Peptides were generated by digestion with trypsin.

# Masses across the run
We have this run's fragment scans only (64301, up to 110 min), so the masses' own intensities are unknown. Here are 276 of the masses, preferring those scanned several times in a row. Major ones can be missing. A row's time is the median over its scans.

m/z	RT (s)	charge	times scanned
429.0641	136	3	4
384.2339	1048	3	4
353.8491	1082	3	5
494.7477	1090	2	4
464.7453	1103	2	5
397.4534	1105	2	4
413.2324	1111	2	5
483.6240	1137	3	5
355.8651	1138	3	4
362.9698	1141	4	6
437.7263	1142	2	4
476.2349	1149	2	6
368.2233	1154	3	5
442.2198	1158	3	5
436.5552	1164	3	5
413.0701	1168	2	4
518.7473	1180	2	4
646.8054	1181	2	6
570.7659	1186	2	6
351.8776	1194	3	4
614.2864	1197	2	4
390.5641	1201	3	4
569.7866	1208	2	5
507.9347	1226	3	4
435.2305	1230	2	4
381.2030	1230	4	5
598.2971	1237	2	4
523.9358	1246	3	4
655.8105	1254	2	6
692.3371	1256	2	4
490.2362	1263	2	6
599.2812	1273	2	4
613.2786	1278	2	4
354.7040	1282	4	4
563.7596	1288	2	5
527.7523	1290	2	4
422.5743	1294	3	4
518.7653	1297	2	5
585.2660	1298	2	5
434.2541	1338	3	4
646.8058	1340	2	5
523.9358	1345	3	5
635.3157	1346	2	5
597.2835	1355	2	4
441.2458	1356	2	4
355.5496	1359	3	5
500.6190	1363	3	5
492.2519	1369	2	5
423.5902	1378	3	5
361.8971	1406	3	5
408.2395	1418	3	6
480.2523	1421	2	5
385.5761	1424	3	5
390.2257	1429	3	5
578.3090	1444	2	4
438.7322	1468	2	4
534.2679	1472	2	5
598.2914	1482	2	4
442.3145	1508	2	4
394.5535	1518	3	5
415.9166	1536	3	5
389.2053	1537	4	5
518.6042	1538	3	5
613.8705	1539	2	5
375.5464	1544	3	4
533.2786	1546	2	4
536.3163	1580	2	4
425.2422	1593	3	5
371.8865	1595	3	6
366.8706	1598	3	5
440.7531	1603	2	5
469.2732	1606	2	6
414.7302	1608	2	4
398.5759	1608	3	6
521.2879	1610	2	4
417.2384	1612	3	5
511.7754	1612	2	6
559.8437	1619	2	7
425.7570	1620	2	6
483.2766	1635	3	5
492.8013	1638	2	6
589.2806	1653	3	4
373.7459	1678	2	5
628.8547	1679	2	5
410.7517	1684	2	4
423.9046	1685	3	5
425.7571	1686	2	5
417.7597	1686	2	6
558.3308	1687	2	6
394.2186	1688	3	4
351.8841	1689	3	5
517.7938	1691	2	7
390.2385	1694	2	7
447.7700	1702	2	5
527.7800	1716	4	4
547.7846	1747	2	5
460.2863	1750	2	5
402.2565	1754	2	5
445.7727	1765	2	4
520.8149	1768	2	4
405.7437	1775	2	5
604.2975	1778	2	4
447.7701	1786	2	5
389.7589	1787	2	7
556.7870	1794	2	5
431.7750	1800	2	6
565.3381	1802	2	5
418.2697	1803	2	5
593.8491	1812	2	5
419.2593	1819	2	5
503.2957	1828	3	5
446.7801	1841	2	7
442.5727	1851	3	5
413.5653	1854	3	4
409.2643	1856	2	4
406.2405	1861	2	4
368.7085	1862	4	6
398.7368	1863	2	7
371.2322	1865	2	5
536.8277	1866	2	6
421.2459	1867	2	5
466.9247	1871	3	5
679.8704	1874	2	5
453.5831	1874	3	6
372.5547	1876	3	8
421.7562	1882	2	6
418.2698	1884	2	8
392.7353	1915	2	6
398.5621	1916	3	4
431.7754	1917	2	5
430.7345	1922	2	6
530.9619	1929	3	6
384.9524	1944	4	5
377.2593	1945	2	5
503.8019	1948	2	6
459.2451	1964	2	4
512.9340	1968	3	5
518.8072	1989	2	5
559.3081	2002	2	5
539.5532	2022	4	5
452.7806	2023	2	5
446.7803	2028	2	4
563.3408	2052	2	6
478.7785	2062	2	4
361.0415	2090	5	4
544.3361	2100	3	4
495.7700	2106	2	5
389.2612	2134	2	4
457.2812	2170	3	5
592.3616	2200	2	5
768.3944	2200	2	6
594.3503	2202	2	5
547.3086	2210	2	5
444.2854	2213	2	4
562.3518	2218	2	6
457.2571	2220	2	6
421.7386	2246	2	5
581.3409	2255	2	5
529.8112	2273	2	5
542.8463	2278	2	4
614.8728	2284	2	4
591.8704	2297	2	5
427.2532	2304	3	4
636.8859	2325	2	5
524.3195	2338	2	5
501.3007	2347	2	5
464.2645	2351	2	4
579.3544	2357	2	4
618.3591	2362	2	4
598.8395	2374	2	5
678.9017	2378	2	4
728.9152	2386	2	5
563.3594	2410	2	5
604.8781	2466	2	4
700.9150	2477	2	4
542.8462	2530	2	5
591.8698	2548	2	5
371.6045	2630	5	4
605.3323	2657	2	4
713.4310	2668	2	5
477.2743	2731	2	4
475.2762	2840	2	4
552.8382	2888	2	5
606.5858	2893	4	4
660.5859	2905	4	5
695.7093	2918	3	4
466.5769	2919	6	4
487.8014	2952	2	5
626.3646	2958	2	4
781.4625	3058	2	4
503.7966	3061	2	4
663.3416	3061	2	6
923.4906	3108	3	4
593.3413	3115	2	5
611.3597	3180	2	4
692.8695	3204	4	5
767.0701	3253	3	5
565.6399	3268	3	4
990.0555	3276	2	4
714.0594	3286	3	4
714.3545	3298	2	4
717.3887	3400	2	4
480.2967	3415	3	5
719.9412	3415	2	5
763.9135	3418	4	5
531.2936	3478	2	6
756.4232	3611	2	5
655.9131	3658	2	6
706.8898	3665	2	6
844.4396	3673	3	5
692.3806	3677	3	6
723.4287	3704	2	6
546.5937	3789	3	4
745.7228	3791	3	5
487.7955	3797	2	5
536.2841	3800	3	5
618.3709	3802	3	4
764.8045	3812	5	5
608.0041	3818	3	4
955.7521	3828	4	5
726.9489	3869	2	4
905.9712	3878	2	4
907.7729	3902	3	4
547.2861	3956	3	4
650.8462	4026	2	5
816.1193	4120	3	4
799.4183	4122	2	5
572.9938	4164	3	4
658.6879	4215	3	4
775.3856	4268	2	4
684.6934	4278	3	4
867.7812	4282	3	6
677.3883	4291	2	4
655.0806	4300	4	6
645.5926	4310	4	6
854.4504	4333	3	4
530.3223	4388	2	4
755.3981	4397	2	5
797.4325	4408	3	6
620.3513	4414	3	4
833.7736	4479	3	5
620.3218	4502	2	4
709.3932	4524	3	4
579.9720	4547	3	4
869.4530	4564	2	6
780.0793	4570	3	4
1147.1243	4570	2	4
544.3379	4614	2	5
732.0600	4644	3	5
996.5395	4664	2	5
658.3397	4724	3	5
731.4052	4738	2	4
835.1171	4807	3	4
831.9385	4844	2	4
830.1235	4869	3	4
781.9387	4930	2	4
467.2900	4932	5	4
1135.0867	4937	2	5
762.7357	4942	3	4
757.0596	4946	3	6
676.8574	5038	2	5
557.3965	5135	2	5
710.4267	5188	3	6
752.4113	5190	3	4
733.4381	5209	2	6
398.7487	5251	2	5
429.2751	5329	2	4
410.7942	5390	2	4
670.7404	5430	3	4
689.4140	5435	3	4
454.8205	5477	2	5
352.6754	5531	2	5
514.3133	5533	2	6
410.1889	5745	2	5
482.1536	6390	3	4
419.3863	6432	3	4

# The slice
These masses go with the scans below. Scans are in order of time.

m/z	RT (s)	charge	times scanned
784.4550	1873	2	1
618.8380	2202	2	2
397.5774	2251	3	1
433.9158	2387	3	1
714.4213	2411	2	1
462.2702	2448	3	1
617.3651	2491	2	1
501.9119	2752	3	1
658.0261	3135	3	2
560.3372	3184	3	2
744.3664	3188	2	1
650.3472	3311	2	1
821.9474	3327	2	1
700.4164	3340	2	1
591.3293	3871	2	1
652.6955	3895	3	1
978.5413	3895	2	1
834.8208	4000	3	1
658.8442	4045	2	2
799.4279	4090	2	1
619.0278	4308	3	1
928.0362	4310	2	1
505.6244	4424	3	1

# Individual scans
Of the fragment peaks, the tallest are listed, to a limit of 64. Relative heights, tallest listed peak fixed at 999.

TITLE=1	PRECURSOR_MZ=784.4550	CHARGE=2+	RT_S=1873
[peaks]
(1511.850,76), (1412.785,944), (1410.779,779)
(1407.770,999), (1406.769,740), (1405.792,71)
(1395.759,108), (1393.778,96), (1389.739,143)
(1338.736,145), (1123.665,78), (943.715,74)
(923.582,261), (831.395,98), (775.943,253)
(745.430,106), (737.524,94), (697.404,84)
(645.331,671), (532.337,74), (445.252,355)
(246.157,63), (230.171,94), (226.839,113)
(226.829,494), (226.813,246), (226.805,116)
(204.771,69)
Fragment matches: y2 (246.157); y4 (445.252); y6 (645.331); y8 (831.395); b1 (737.524); b3 (923.582); b5 (1123.665); b8 (1393.778); b8^2 (697.404); p-17^2 (775.943)
Possible identities:
1. [TMTpro]-K[TMTpro]ADAEAQAR | high, 98%

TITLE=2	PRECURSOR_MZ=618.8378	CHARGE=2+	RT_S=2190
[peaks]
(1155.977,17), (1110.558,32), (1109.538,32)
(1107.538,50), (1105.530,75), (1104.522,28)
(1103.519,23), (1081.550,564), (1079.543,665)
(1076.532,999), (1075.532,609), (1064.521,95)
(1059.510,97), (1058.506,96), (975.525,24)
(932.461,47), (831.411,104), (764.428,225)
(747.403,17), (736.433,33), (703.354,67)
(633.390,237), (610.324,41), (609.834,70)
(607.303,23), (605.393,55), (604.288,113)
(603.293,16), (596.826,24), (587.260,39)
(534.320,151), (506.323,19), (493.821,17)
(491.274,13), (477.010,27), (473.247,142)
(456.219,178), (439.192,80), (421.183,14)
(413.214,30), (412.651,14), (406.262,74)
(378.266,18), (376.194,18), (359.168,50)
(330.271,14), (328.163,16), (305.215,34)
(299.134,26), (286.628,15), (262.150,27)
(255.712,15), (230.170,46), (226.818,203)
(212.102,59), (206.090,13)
Fragment matches: y2 (262.150); y3 (376.194); y4 (473.247); y5 (604.288); y6 (703.354); y7 (831.411); b1 (406.262); b2 (534.320); b3 (633.390); b4 (764.428); b6 (975.525); y3-17 (359.168); y4-17 (456.219); y5-17 (587.260); b4-17 (747.403); a1 (378.266); a2 (506.323); a3 (605.393); a4 (736.433); p-18^2 (609.834); p-17^2 (610.324); internal-PNS (299.134); whole tag (305.215)
Possible identities:
1. [TMTpro]-TQVMPNSR | high, 99%

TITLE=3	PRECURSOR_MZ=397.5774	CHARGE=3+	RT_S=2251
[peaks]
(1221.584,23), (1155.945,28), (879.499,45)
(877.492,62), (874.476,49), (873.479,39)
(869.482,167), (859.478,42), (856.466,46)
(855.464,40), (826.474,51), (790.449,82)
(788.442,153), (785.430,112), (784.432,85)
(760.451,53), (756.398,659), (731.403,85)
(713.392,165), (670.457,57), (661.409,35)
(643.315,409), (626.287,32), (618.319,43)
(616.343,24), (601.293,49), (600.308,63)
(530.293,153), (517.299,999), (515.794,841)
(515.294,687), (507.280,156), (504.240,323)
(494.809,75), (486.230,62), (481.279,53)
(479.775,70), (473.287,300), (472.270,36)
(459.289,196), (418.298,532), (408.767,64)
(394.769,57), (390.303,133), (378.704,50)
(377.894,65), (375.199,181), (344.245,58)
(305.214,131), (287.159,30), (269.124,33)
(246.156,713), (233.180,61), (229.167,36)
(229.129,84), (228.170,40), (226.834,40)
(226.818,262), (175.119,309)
Fragment matches: y1 (175.119); y2 (246.156); y3 (375.199); y4 (504.240); b1 (418.298); b3^2 (344.245); b4^2 (408.767); b5^2 (473.287); y2-17 (229.129); y4-18 (486.230); y5-17 (643.315); y6-17 (756.398); y6-17^2 (378.704); b3-17 (670.457); a1 (390.303); whole tag (305.214)
Possible identities:
1. [TMTpro]-IIREEAR | fairly high, 85%

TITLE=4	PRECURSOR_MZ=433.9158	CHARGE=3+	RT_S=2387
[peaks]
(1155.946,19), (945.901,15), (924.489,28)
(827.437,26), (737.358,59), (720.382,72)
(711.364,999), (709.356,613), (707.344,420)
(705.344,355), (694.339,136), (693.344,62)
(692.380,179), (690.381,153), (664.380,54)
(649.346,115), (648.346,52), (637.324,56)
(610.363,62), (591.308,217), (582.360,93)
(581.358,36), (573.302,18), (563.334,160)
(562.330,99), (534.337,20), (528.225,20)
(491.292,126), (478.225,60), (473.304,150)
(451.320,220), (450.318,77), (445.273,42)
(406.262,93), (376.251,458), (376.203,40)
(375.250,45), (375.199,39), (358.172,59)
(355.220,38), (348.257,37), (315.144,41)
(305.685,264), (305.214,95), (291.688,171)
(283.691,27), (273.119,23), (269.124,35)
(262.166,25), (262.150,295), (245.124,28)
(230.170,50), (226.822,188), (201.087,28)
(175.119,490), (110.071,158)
Fragment matches: y1 (175.119); y2 (262.150); y4 (478.225); y5 (591.308); y6 (690.381); y7 (827.437); y8 (924.489); b1 (376.251); b2 (473.304); b3 (610.363); b3^2 (305.685); b4^2 (355.220); y2-17 (245.124); y5-18 (573.302); a1 (348.257); imm H (110.071); whole tag (305.214)
Possible identities:
1. [TMTpro]-APHVLTDSR | high, 99%

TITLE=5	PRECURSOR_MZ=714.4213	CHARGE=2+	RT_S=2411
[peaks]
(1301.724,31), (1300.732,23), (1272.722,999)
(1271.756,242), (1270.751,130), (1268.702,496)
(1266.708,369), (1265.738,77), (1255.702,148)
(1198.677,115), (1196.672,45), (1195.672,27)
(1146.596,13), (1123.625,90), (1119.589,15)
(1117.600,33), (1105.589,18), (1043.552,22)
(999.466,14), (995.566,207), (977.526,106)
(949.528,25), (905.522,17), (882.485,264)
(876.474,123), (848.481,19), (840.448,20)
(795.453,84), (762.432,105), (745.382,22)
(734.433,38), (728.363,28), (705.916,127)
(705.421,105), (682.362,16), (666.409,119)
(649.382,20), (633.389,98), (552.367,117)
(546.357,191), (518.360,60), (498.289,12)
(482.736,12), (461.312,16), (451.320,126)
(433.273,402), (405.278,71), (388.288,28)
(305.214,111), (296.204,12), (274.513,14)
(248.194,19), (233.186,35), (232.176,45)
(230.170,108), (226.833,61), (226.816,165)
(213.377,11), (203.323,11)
Fragment matches: y1 (451.320); y2 (552.367); y3 (666.409); y4 (795.453); y5 (882.485); y6 (995.566); y6^2 (498.289); b1 (433.273); b2 (546.357); b3 (633.389); b4 (762.432); b5 (876.474); b6 (977.526); y3-17 (649.382); a1 (405.278); a2 (518.360); a4 (734.433); a5 (848.481); a6 (949.528); p-18^2 (705.421); whole tag (305.214); p-18^2+i (705.916)
Possible identities:
1. [TMTpro]-QISENTK[TMTpro] | high, 99%

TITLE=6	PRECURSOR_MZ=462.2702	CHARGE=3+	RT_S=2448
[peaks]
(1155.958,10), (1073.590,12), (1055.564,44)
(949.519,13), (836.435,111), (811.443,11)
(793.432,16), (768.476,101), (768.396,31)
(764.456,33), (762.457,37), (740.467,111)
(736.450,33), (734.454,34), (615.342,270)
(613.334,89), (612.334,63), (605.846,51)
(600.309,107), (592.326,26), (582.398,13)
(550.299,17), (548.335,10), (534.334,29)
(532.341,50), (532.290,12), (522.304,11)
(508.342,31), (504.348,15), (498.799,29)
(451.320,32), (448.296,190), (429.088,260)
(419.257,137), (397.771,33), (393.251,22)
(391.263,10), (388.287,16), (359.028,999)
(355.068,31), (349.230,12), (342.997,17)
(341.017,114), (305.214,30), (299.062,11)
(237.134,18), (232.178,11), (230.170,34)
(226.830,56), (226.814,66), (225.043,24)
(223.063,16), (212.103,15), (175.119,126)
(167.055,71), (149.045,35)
Fragment matches: y1 (175.119); y5 (600.309); b1 (419.257); b2 (532.341); b4^2 (393.251); b6^2 (498.799); b7^2 (548.335); b8^2 (605.846); y7-17 (836.435); y8-17 (949.519); a1 (391.263); a2 (504.348); whole tag (305.214)
Possible identities:
1. [TMTpro]-NLPRPNVDR | high, 99%

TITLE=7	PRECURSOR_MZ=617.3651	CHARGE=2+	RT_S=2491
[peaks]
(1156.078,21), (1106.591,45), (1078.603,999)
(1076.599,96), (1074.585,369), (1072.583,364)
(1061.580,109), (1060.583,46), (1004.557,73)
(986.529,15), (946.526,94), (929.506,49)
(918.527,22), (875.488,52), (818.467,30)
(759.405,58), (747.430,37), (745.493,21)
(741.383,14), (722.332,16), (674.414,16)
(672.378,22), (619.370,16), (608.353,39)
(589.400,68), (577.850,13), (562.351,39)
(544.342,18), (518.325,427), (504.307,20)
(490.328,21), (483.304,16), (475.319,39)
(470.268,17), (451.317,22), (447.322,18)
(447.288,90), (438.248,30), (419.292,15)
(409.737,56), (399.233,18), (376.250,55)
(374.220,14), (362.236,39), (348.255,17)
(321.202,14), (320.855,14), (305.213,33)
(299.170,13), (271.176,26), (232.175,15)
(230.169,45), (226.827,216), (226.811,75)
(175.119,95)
Fragment matches: y1 (175.119); y7 (672.378); y8 (759.405); b1 (362.236); b2 (475.319); b3 (562.351); b4 (619.370); b5 (747.430); b6 (818.467); b7 (875.488); b8 (946.526); y2-17 (271.176); y4-17 (399.233); y5-17 (470.268); b3-18 (544.342); b8-17 (929.506); a2 (447.322); a8 (918.527); p-18^2 (608.353); whole tag (305.213)
Possible identities:
1. [TMTpro]-GISGQAGAIR | high, 99%

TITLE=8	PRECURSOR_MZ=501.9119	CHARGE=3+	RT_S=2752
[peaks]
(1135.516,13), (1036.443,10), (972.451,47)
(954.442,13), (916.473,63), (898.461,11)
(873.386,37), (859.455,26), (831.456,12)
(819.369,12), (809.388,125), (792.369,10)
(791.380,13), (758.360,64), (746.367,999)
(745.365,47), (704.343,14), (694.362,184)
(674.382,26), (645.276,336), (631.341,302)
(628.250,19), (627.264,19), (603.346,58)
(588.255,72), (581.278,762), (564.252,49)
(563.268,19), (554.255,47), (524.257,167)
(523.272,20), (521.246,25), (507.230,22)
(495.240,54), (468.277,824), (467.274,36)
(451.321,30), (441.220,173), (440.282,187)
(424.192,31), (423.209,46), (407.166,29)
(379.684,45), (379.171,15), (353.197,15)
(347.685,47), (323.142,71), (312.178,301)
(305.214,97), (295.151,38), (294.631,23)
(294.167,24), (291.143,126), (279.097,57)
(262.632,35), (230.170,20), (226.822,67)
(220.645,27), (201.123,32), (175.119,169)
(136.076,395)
Fragment matches: y1 (175.119); y2 (312.178); y3 (441.220); y4 (588.255); y4^2 (294.631); y5 (645.276); y5^2 (323.142); y6 (758.360); y6^2 (379.684); y7 (873.386); y8 (1036.443); b1 (468.277); b2 (631.341); b3 (746.367); b4 (859.455); b5 (916.473); y2-18 (294.167); y2-17 (295.151); y3-18 (423.209); y3-17 (424.192); y4-64 (524.257); y4-64^2 (262.632); y5-64 (581.278); y5-18 (627.264); y5-17 (628.250); y5-64^2 (291.143); y6-64 (694.362); y6-64^2 (347.685); y7-64 (809.388); y8-64 (972.451); b5-18 (898.461); a1 (440.282); a2 (603.346); a4 (831.456); internal-YD (279.097); imm Y (136.076); whole tag (305.214)
Possible identities:
1. [TMTpro]-YYDLGM[Oxidation]EHR | high, 99%

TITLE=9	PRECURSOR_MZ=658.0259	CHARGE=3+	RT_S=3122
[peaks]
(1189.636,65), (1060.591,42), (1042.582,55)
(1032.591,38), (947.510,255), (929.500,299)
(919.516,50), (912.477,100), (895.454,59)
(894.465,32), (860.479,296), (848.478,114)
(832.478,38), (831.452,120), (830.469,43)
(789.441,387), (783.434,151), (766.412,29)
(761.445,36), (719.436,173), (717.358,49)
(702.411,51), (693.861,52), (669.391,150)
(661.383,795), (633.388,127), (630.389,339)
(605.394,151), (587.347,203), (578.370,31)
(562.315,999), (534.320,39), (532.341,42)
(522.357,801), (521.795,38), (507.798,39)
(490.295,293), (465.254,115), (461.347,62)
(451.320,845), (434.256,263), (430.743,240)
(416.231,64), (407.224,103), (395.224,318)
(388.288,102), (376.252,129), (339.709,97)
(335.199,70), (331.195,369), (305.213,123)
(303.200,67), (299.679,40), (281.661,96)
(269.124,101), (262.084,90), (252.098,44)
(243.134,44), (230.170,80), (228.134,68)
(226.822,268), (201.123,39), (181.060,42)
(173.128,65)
Fragment matches: y1 (451.320); y2 (522.357); y3 (669.391); y3^2 (335.199); y4 (783.434); y5 (912.477); b1 (434.256); b2 (562.315); b3 (661.383); b4 (789.441); b5 (860.479); b6 (947.510); b7 (1060.591); b8 (1189.636); y3-64 (605.394); y3-64^2 (303.200); y4-64 (719.436); y4-17 (766.412); y5-64 (848.478); y5-18 (894.465); y5-17 (895.454); b6-18 (929.500); b7-18 (1042.582); a2 (534.320); a3 (633.388); a4 (761.445); a5 (832.478); a6 (919.516); internal-SL-28 (173.128); internal-SL (201.123); internal-QV (228.134); internal-LE (243.134); internal-NM[Oxidation] (262.084); whole tag (305.213)
Possible identities:
1. [TMTpro]-EQVQASLENM[Oxidation]AK[TMTpro] | high, 99%

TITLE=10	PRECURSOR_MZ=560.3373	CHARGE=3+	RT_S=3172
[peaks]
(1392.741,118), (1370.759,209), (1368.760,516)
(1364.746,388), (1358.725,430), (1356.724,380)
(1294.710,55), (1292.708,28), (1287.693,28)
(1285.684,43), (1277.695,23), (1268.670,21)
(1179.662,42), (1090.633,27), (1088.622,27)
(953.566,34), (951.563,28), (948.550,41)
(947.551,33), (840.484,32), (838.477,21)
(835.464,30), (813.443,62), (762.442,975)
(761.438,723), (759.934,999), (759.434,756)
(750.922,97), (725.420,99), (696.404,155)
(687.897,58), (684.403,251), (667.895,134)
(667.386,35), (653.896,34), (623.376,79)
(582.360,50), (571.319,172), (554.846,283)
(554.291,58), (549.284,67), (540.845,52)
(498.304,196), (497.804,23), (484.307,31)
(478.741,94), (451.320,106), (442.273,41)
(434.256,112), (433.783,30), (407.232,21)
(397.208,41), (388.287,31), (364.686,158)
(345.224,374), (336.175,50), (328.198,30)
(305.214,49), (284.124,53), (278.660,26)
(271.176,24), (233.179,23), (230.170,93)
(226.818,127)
Fragment matches: y3 (345.224); y5 (571.319); y6 (684.403); y7 (813.443); y8^2 (623.376); b1 (434.256); b2^2 (433.783); b3^2 (498.304); b4^2 (554.846); b6^2 (667.895); b7^2 (696.404); y2-17 (271.176); y3-17 (328.198); y5-17 (554.291); b7-17^2 (687.897); internal-PEG (284.124); internal-LPEG (397.208); whole tag (305.214)
Possible identities:
1. [TMTpro]-EK[TMTpro]ELPEGLR | high, 99%

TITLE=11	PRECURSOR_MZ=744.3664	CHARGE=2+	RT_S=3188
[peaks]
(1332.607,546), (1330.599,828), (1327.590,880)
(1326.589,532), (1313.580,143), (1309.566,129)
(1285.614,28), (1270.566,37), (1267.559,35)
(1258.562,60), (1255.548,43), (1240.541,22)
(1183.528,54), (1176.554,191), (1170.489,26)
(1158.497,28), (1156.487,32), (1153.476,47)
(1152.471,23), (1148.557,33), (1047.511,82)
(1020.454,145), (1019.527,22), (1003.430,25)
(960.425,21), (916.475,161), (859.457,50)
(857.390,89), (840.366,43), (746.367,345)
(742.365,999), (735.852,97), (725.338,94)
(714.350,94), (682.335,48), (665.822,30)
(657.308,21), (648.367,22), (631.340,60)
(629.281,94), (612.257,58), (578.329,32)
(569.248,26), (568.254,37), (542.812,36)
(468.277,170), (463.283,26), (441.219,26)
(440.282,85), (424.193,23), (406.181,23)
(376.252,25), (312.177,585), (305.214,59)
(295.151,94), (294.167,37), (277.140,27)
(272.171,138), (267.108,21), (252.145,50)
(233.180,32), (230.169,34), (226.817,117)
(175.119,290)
Against scan 8, this peptide measures about 16.00 Da lighter. Shared peaks include scan 8's b1, b2, b3, b4, b5, y1, y2 and y3. Moved by the same mass: scan 8's y5 to 629.281, y6 to 742.365, y7 to 857.390, y8 to 1020.454.
Fragment matches: y1 (175.119); y2 (312.177); y3 (441.219); y5 (629.281); y6 (742.365); y7 (857.390); y8 (1020.454); b1 (468.277); b2 (631.340); b3 (746.367); b4 (859.457); b5 (916.475); b6 (1047.511); b7 (1176.554); b8^2 (657.308); y2-18 (294.167); y2-17 (295.151); y3-17 (424.193); y5-17 (612.257); y6-17 (725.338); y7-17 (840.366); y8-17 (1003.430); a1 (440.282); a7 (1148.557); p-17^2 (735.852); internal-EH (267.108); whole tag (305.214)
Possible identities:
1. [TMTpro]-YYDLGMEHR | high, 99%

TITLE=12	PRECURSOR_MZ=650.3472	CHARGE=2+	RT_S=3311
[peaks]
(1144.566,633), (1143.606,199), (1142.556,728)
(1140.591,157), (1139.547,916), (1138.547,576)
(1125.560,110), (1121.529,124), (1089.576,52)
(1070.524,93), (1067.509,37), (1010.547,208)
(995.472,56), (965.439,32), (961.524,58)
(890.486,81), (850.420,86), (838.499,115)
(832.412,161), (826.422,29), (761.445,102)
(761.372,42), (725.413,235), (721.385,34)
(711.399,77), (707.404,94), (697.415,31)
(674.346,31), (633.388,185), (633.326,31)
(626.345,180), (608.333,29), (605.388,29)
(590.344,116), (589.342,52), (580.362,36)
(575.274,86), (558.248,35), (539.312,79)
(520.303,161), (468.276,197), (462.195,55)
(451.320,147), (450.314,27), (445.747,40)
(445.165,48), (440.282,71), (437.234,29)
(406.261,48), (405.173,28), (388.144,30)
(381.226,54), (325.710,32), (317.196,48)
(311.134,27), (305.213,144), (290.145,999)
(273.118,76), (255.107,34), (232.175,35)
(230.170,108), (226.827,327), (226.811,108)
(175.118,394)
Fragment matches: y1 (175.118); y2 (290.145); y3 (405.173); y4 (462.195); y5 (575.274); y6 (674.346); y7 (761.372); y8 (832.412); b1 (468.276); b2 (539.312); b3 (626.345); b4 (725.413); b5 (838.499); b7 (1010.547); b8 (1125.560); y2-17 (273.118); y3-17 (388.144); y4-17 (445.165); y5-17 (558.248); b3-18 (608.333); b4-18 (707.404); a1 (440.282); a4 (697.415); whole tag (305.213)
Possible identities:
1. [TMTpro]-YASVLGDDR | high, 99%

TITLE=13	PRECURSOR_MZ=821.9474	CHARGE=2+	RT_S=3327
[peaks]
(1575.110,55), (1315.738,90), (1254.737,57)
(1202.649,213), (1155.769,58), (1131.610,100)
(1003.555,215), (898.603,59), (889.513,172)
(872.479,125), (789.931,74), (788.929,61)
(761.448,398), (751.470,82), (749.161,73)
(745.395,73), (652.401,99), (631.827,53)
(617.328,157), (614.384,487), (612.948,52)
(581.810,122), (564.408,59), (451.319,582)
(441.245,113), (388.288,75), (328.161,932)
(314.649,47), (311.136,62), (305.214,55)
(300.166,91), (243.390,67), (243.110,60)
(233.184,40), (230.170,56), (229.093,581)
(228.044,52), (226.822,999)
Fragment matches: y1 (451.319); y2 (614.384); y3 (761.448); y4 (889.513); y5 (1003.555); y6 (1131.610); y7 (1202.649); y8 (1315.738); b2 (229.093); b3 (328.161); b4 (441.245); y4-17 (872.479); b3-17 (311.136); a3 (300.166); internal-QN (243.110); whole tag (305.214)
Possible identities:
1. NNVIAQNQFYK[TMTpro] | high, 99%

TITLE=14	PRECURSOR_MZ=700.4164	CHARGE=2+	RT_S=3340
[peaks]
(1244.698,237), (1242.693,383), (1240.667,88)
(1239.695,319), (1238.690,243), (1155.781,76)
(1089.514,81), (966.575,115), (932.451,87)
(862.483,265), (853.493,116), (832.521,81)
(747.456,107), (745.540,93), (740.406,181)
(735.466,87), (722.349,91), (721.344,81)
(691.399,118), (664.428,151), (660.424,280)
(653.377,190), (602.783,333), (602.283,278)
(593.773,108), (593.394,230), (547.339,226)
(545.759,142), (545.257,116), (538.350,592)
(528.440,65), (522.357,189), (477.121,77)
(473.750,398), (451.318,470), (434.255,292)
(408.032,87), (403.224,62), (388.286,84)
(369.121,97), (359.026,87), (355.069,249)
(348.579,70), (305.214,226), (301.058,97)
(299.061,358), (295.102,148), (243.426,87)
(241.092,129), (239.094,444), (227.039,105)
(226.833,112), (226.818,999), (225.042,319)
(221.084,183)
Fragment matches: y1 (451.318); y2 (538.350); y3 (653.377); y4 (740.406); y5 (853.493); y6 (966.575); b1 (434.255); b2 (547.339); b3 (660.424); b4 (747.456); b5 (862.483); whole tag (305.214)
Possible identities:
1. [TMTpro]-ELLSN[Deamidated]SK[TMTpro] | high, 99%

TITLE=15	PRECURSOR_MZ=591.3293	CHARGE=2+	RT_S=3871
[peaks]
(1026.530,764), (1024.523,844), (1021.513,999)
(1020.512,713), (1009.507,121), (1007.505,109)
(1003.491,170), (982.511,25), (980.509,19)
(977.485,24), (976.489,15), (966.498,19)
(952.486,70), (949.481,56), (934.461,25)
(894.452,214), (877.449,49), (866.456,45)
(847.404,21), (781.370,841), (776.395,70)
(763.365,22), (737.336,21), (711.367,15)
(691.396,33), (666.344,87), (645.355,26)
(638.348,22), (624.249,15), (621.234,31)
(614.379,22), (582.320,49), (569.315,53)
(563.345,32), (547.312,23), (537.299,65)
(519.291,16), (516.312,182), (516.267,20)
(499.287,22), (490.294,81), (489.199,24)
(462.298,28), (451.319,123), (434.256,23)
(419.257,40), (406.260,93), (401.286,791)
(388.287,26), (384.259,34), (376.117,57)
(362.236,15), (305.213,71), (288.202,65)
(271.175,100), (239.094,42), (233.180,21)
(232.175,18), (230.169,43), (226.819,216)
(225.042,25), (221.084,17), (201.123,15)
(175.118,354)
Fragment matches: y1 (175.118); y2 (288.202); y3 (401.286); y4 (516.312); y5 (645.355); y6 (776.395); b1 (406.260); b2 (537.299); b3 (666.344); b4 (781.370); b5 (894.452); y2-17 (271.175); y3-17 (384.259); y4-17 (499.287); b2-18 (519.291); b4-18 (763.365); a3 (638.348); a5 (866.456); p-18^2 (582.320); internal-MED (376.117); internal-MEDI (489.199); whole tag (305.213)
Possible identities:
1. [TMTpro]-TMEDILR | fairly high, 85%
2. [TMTpro]-TMEDLLR | very low, 10%
I/L variants: identical fragment masses.

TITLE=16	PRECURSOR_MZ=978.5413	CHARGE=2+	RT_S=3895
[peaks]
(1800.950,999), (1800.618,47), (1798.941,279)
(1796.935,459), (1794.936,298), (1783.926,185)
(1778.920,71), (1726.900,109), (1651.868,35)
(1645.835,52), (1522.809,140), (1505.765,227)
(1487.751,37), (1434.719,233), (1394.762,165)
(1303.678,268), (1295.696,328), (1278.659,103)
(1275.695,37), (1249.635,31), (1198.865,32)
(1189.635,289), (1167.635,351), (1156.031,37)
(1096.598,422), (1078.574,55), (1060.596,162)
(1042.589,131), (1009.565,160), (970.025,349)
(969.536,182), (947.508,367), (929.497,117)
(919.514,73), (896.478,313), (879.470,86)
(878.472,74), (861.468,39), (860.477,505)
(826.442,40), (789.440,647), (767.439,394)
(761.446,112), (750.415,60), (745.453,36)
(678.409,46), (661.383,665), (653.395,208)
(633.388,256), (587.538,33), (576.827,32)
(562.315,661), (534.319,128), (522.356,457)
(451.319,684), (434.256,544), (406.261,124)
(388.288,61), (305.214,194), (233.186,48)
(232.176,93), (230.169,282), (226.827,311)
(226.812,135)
Against scan 9, the neutral mass is about 15.99 Da lighter. Shared peaks include that scan's b3, b4, b5, b6, b7, b8, y1 and y2. Shifted by that mass: that scan's y3 to 653.395, y4 to 767.439, y5 to 896.478.
Fragment matches: y1 (451.319); y2 (522.356); y3 (653.395); y4 (767.439); y5 (896.478); y6 (1009.565); y7 (1096.598); y8 (1167.635); y9 (1295.696); y10 (1394.762); y11 (1522.809); b1 (434.256); b2 (562.315); b3 (661.383); b4 (789.440); b5 (860.477); b6 (947.508); b7 (1060.596); b8 (1189.635); b9 (1303.678); b10 (1434.719); b11 (1505.765); y4-17 (750.415); y5-18 (878.472); y9-17 (1278.659); b6-18 (929.497); b7-18 (1042.589); b11-18 (1487.751); a1 (406.261); a2 (534.319); a3 (633.388); a4 (761.446); a6 (919.514); p-18^2 (969.536); p-17^2 (970.025); whole tag (305.214)
Possible identities:
1. [TMTpro]-EQVQASLENMAK[TMTpro] | high, 99%

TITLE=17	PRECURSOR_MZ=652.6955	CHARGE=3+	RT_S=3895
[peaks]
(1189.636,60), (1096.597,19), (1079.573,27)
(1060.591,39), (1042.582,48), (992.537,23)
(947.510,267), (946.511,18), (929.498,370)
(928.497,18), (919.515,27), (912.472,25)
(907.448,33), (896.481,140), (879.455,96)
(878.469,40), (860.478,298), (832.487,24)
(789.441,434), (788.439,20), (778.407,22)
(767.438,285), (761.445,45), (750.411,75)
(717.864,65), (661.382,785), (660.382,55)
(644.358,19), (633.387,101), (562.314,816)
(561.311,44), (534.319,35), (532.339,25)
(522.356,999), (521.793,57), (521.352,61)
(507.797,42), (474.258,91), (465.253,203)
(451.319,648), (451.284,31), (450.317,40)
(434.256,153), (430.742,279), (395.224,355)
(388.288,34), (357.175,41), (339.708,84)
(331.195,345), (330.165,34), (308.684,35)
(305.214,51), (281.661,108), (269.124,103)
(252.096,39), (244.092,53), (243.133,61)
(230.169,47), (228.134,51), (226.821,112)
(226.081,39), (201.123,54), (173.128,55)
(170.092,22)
The same neutral mass as scan 16, in a different charge state and at about the same time. Shared peaks include that scan's b6, b7, b8, y1, y2, y4, y5 and y7.
Fragment matches: y1 (451.319); y2 (522.356); y4 (767.438); y5 (896.481); y7 (1096.597); b1 (434.256); b2 (562.314); b3 (661.382); b4 (789.441); b5 (860.478); b6 (947.510); b7 (1060.591); b8 (1189.636); y4-17 (750.411); y5-18 (878.469); y5-17 (879.455); y6-17 (992.537); y7-17 (1079.573); b3-17 (644.358); b6-18 (929.498); b7-18 (1042.582); a2 (534.319); a3 (633.387); a4 (761.445); a5 (832.487); a6 (919.515); internal-SL-28 (173.128); internal-SL (201.123); internal-EN-18 (226.081); internal-QV (228.134); internal-LE (243.133); internal-EN (244.092); internal-SLE (330.165); internal-LEN (357.175); whole tag (305.214)
Possible identities:
1. [TMTpro]-EQVQASLENMAK[TMTpro] | high, 99%

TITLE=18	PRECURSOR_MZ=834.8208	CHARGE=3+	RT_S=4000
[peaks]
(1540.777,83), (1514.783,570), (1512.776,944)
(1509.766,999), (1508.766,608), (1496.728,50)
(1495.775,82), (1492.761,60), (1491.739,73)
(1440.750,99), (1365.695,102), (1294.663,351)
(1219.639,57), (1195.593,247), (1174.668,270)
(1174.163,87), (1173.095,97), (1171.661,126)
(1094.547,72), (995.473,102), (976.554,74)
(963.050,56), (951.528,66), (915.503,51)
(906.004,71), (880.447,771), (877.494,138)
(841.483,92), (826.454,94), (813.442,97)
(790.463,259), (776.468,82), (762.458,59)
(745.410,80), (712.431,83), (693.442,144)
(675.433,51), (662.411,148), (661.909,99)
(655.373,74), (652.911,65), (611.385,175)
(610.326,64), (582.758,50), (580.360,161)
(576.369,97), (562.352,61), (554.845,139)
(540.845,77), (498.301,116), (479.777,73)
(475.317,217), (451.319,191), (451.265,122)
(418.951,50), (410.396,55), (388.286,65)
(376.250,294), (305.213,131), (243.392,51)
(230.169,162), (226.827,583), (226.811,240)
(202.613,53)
Fragment matches: y1 (451.319); y2 (580.360); y3 (693.442); y5 (951.528); b3^2 (498.301); b4^2 (554.845); b5^2 (611.385); b6^2 (661.909); b7^2 (712.431); b8^2 (776.468); y2-18 (562.352); y3-18 (675.433); b6-18^2 (652.911); whole tag (305.213); b6^2+i (662.411)
Possible identities:
1. [TMTpro]-K[TMTpro]EELLTTQEELQ[Deamidated]K[TMTpro] | fairly high, 90%

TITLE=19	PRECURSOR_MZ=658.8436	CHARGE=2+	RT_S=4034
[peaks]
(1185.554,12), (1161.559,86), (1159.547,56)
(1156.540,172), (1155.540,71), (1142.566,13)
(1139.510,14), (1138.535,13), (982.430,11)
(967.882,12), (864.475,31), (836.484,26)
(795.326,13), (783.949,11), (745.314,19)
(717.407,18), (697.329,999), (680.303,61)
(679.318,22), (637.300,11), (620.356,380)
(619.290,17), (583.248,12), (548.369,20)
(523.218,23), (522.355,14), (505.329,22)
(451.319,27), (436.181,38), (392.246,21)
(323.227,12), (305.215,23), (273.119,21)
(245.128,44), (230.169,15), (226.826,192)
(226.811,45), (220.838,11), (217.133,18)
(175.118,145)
Fragment matches: y1 (175.118); y5 (697.329); b1 (392.246); b2 (505.329); b3 (620.356); b4 (717.407); b5 (864.475); b7 (1142.566); y2-17 (273.119); y3-17 (436.181); y4-17 (583.248); y5-18 (679.318); y5-17 (680.303); y6-17 (795.326); a5 (836.484); internal-PF-28 (217.133); internal-PF (245.128); internal-DPFY (523.218); whole tag (305.215)
Possible identities:
1. [TMTpro]-SLDPFYDR | fairly high, 95%

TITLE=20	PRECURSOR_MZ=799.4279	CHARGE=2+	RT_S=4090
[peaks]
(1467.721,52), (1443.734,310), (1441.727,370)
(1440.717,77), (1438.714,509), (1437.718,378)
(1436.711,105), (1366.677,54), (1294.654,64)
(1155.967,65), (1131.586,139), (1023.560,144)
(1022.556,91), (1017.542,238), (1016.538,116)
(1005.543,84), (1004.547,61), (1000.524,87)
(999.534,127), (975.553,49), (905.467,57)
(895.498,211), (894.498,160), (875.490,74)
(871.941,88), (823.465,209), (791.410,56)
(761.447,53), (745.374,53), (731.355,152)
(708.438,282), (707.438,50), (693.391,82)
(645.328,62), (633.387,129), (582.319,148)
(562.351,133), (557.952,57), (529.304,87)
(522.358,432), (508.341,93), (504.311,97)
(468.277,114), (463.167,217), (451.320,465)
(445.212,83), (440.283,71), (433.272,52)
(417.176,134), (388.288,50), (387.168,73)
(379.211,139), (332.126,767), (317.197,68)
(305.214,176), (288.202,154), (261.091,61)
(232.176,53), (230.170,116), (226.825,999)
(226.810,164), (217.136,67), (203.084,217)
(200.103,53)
Fragment matches: y2 (288.202); y5 (693.391); y8 (1016.538); b1 (468.277); b2 (582.319); b5 (905.467); a1 (440.283); whole tag (305.214)
Possible identities:
1. [TMTpro]-YNPPEYIELR | fairly high, 90%

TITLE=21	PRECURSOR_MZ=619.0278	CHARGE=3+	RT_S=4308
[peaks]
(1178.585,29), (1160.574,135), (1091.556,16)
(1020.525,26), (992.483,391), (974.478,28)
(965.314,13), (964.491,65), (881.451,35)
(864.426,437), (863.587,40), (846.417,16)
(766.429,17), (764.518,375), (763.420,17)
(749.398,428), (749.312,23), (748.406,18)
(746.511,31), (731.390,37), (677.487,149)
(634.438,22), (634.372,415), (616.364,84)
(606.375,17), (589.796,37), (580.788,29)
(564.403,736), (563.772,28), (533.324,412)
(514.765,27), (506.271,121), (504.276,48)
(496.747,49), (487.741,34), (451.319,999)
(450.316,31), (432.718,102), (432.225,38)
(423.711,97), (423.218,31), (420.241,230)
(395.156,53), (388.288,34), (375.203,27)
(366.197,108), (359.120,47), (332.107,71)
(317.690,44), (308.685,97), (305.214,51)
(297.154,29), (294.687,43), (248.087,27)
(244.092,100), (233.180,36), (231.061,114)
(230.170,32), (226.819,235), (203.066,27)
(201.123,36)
Fragment matches: y1 (451.319); y2 (564.403); y3 (677.487); y4 (764.518); y5 (863.587); b1 (420.241); b2 (533.324); b3 (634.372); b4 (749.398); b5 (864.426); b6 (992.483); b7 (1091.556); b8 (1178.585); y4-18 (746.511); b3-18 (616.364); b4-18 (731.390); b5-18 (846.417); b6-18 (974.478); b8-18 (1160.574); a3 (606.375); a6 (964.491); internal-SL (201.123); internal-DD-28 (203.066); internal-DD (231.061); internal-DQ (244.092); internal-TDD (332.107); internal-DDQ (359.120); whole tag (305.214)
Possible identities:
1. [TMTpro]-DLTDDQVSLIK[TMTpro] | high, 99%

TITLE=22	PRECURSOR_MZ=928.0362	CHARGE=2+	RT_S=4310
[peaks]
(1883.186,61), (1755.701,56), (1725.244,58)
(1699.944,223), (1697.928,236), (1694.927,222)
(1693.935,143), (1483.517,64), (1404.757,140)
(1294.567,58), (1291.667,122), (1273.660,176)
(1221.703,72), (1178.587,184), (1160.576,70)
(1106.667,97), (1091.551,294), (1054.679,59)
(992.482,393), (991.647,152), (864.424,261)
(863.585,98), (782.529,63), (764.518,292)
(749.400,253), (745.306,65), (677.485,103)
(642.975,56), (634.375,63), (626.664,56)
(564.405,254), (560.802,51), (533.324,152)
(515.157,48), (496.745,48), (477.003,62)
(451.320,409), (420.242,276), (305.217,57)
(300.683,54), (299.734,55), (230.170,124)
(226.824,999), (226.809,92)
Same neutral mass as scan 21, in a different charge state and at about the same time. Shared peaks include scan 21's b6, b7, b8, y1, y2, y3, y4 and y5.
Fragment matches: y1 (451.320); y2 (564.405); y3 (677.485); y4 (764.518); y5 (863.585); y6 (991.647); y7 (1106.667); y8 (1221.703); b1 (420.242); b2 (533.324); b3 (634.375); b4 (749.400); b5 (864.424); b6 (992.482); b7 (1091.551); b8 (1178.587); b9 (1291.667); b10 (1404.757); b8-18 (1160.576); b9-18 (1273.660); whole tag (305.217)
Possible identities:
1. [TMTpro]-DLTDDQVSLIK[TMTpro] | high, 99%

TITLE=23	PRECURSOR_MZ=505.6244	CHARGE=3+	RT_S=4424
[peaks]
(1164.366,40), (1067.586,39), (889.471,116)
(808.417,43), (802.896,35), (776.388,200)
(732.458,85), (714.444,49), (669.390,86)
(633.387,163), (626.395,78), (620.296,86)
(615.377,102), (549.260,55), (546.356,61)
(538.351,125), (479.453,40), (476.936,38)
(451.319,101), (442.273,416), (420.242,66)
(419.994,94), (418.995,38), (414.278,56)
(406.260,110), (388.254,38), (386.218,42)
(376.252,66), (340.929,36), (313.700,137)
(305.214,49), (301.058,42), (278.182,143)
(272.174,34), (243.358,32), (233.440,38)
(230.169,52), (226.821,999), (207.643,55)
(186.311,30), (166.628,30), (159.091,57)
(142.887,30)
Fragment matches: y4 (549.260); y5 (620.296); y7 (776.388); y8 (889.471); b1 (442.273); b2^2 (278.182); b3 (626.395); b3^2 (313.700); a1 (414.278); imm W (159.091); whole tag (305.214)
Possible identities:
1. [TMTpro]-HLALGVAGWMR | high, 99%

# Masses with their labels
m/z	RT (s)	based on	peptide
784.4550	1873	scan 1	[TMTpro]-K[TMTpro]ADAEAQAR
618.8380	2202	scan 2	[TMTpro]-TQVMPNSR
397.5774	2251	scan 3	[TMTpro]-IIREEAR
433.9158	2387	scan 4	[TMTpro]-APHVLTDSR
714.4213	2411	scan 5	[TMTpro]-QISENTK[TMTpro]
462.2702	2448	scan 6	[TMTpro]-NLPRPNVDR
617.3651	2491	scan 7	[TMTpro]-GISGQAGAIR
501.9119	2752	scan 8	[TMTpro]-YYDLGM[Oxidation]EHR
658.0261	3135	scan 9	[TMTpro]-EQVQASLENM[Oxidation]AK[TMTpro]
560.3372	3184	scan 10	[TMTpro]-EK[TMTpro]ELPEGLR
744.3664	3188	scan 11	[TMTpro]-YYDLGMEHR
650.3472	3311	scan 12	[TMTpro]-YASVLGDDR
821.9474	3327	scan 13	NNVIAQNQFYK[TMTpro]
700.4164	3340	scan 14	[TMTpro]-ELLSN[Deamidated]SK[TMTpro]
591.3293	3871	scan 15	[TMTpro]-TMEDILR
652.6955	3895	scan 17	[TMTpro]-EQVQASLENMAK[TMTpro]
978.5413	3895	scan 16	[TMTpro]-EQVQASLENMAK[TMTpro]
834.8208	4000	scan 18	[TMTpro]-K[TMTpro]EELLTTQEELQ[Deamidated]K[TMTpro]
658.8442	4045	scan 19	[TMTpro]-SLDPFYDR
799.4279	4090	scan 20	[TMTpro]-YNPPEYIELR
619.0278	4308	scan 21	[TMTpro]-DLTDDQVSLIK[TMTpro]
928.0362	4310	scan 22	[TMTpro]-DLTDDQVSLIK[TMTpro]
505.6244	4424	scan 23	[TMTpro]-HLALGVAGWMR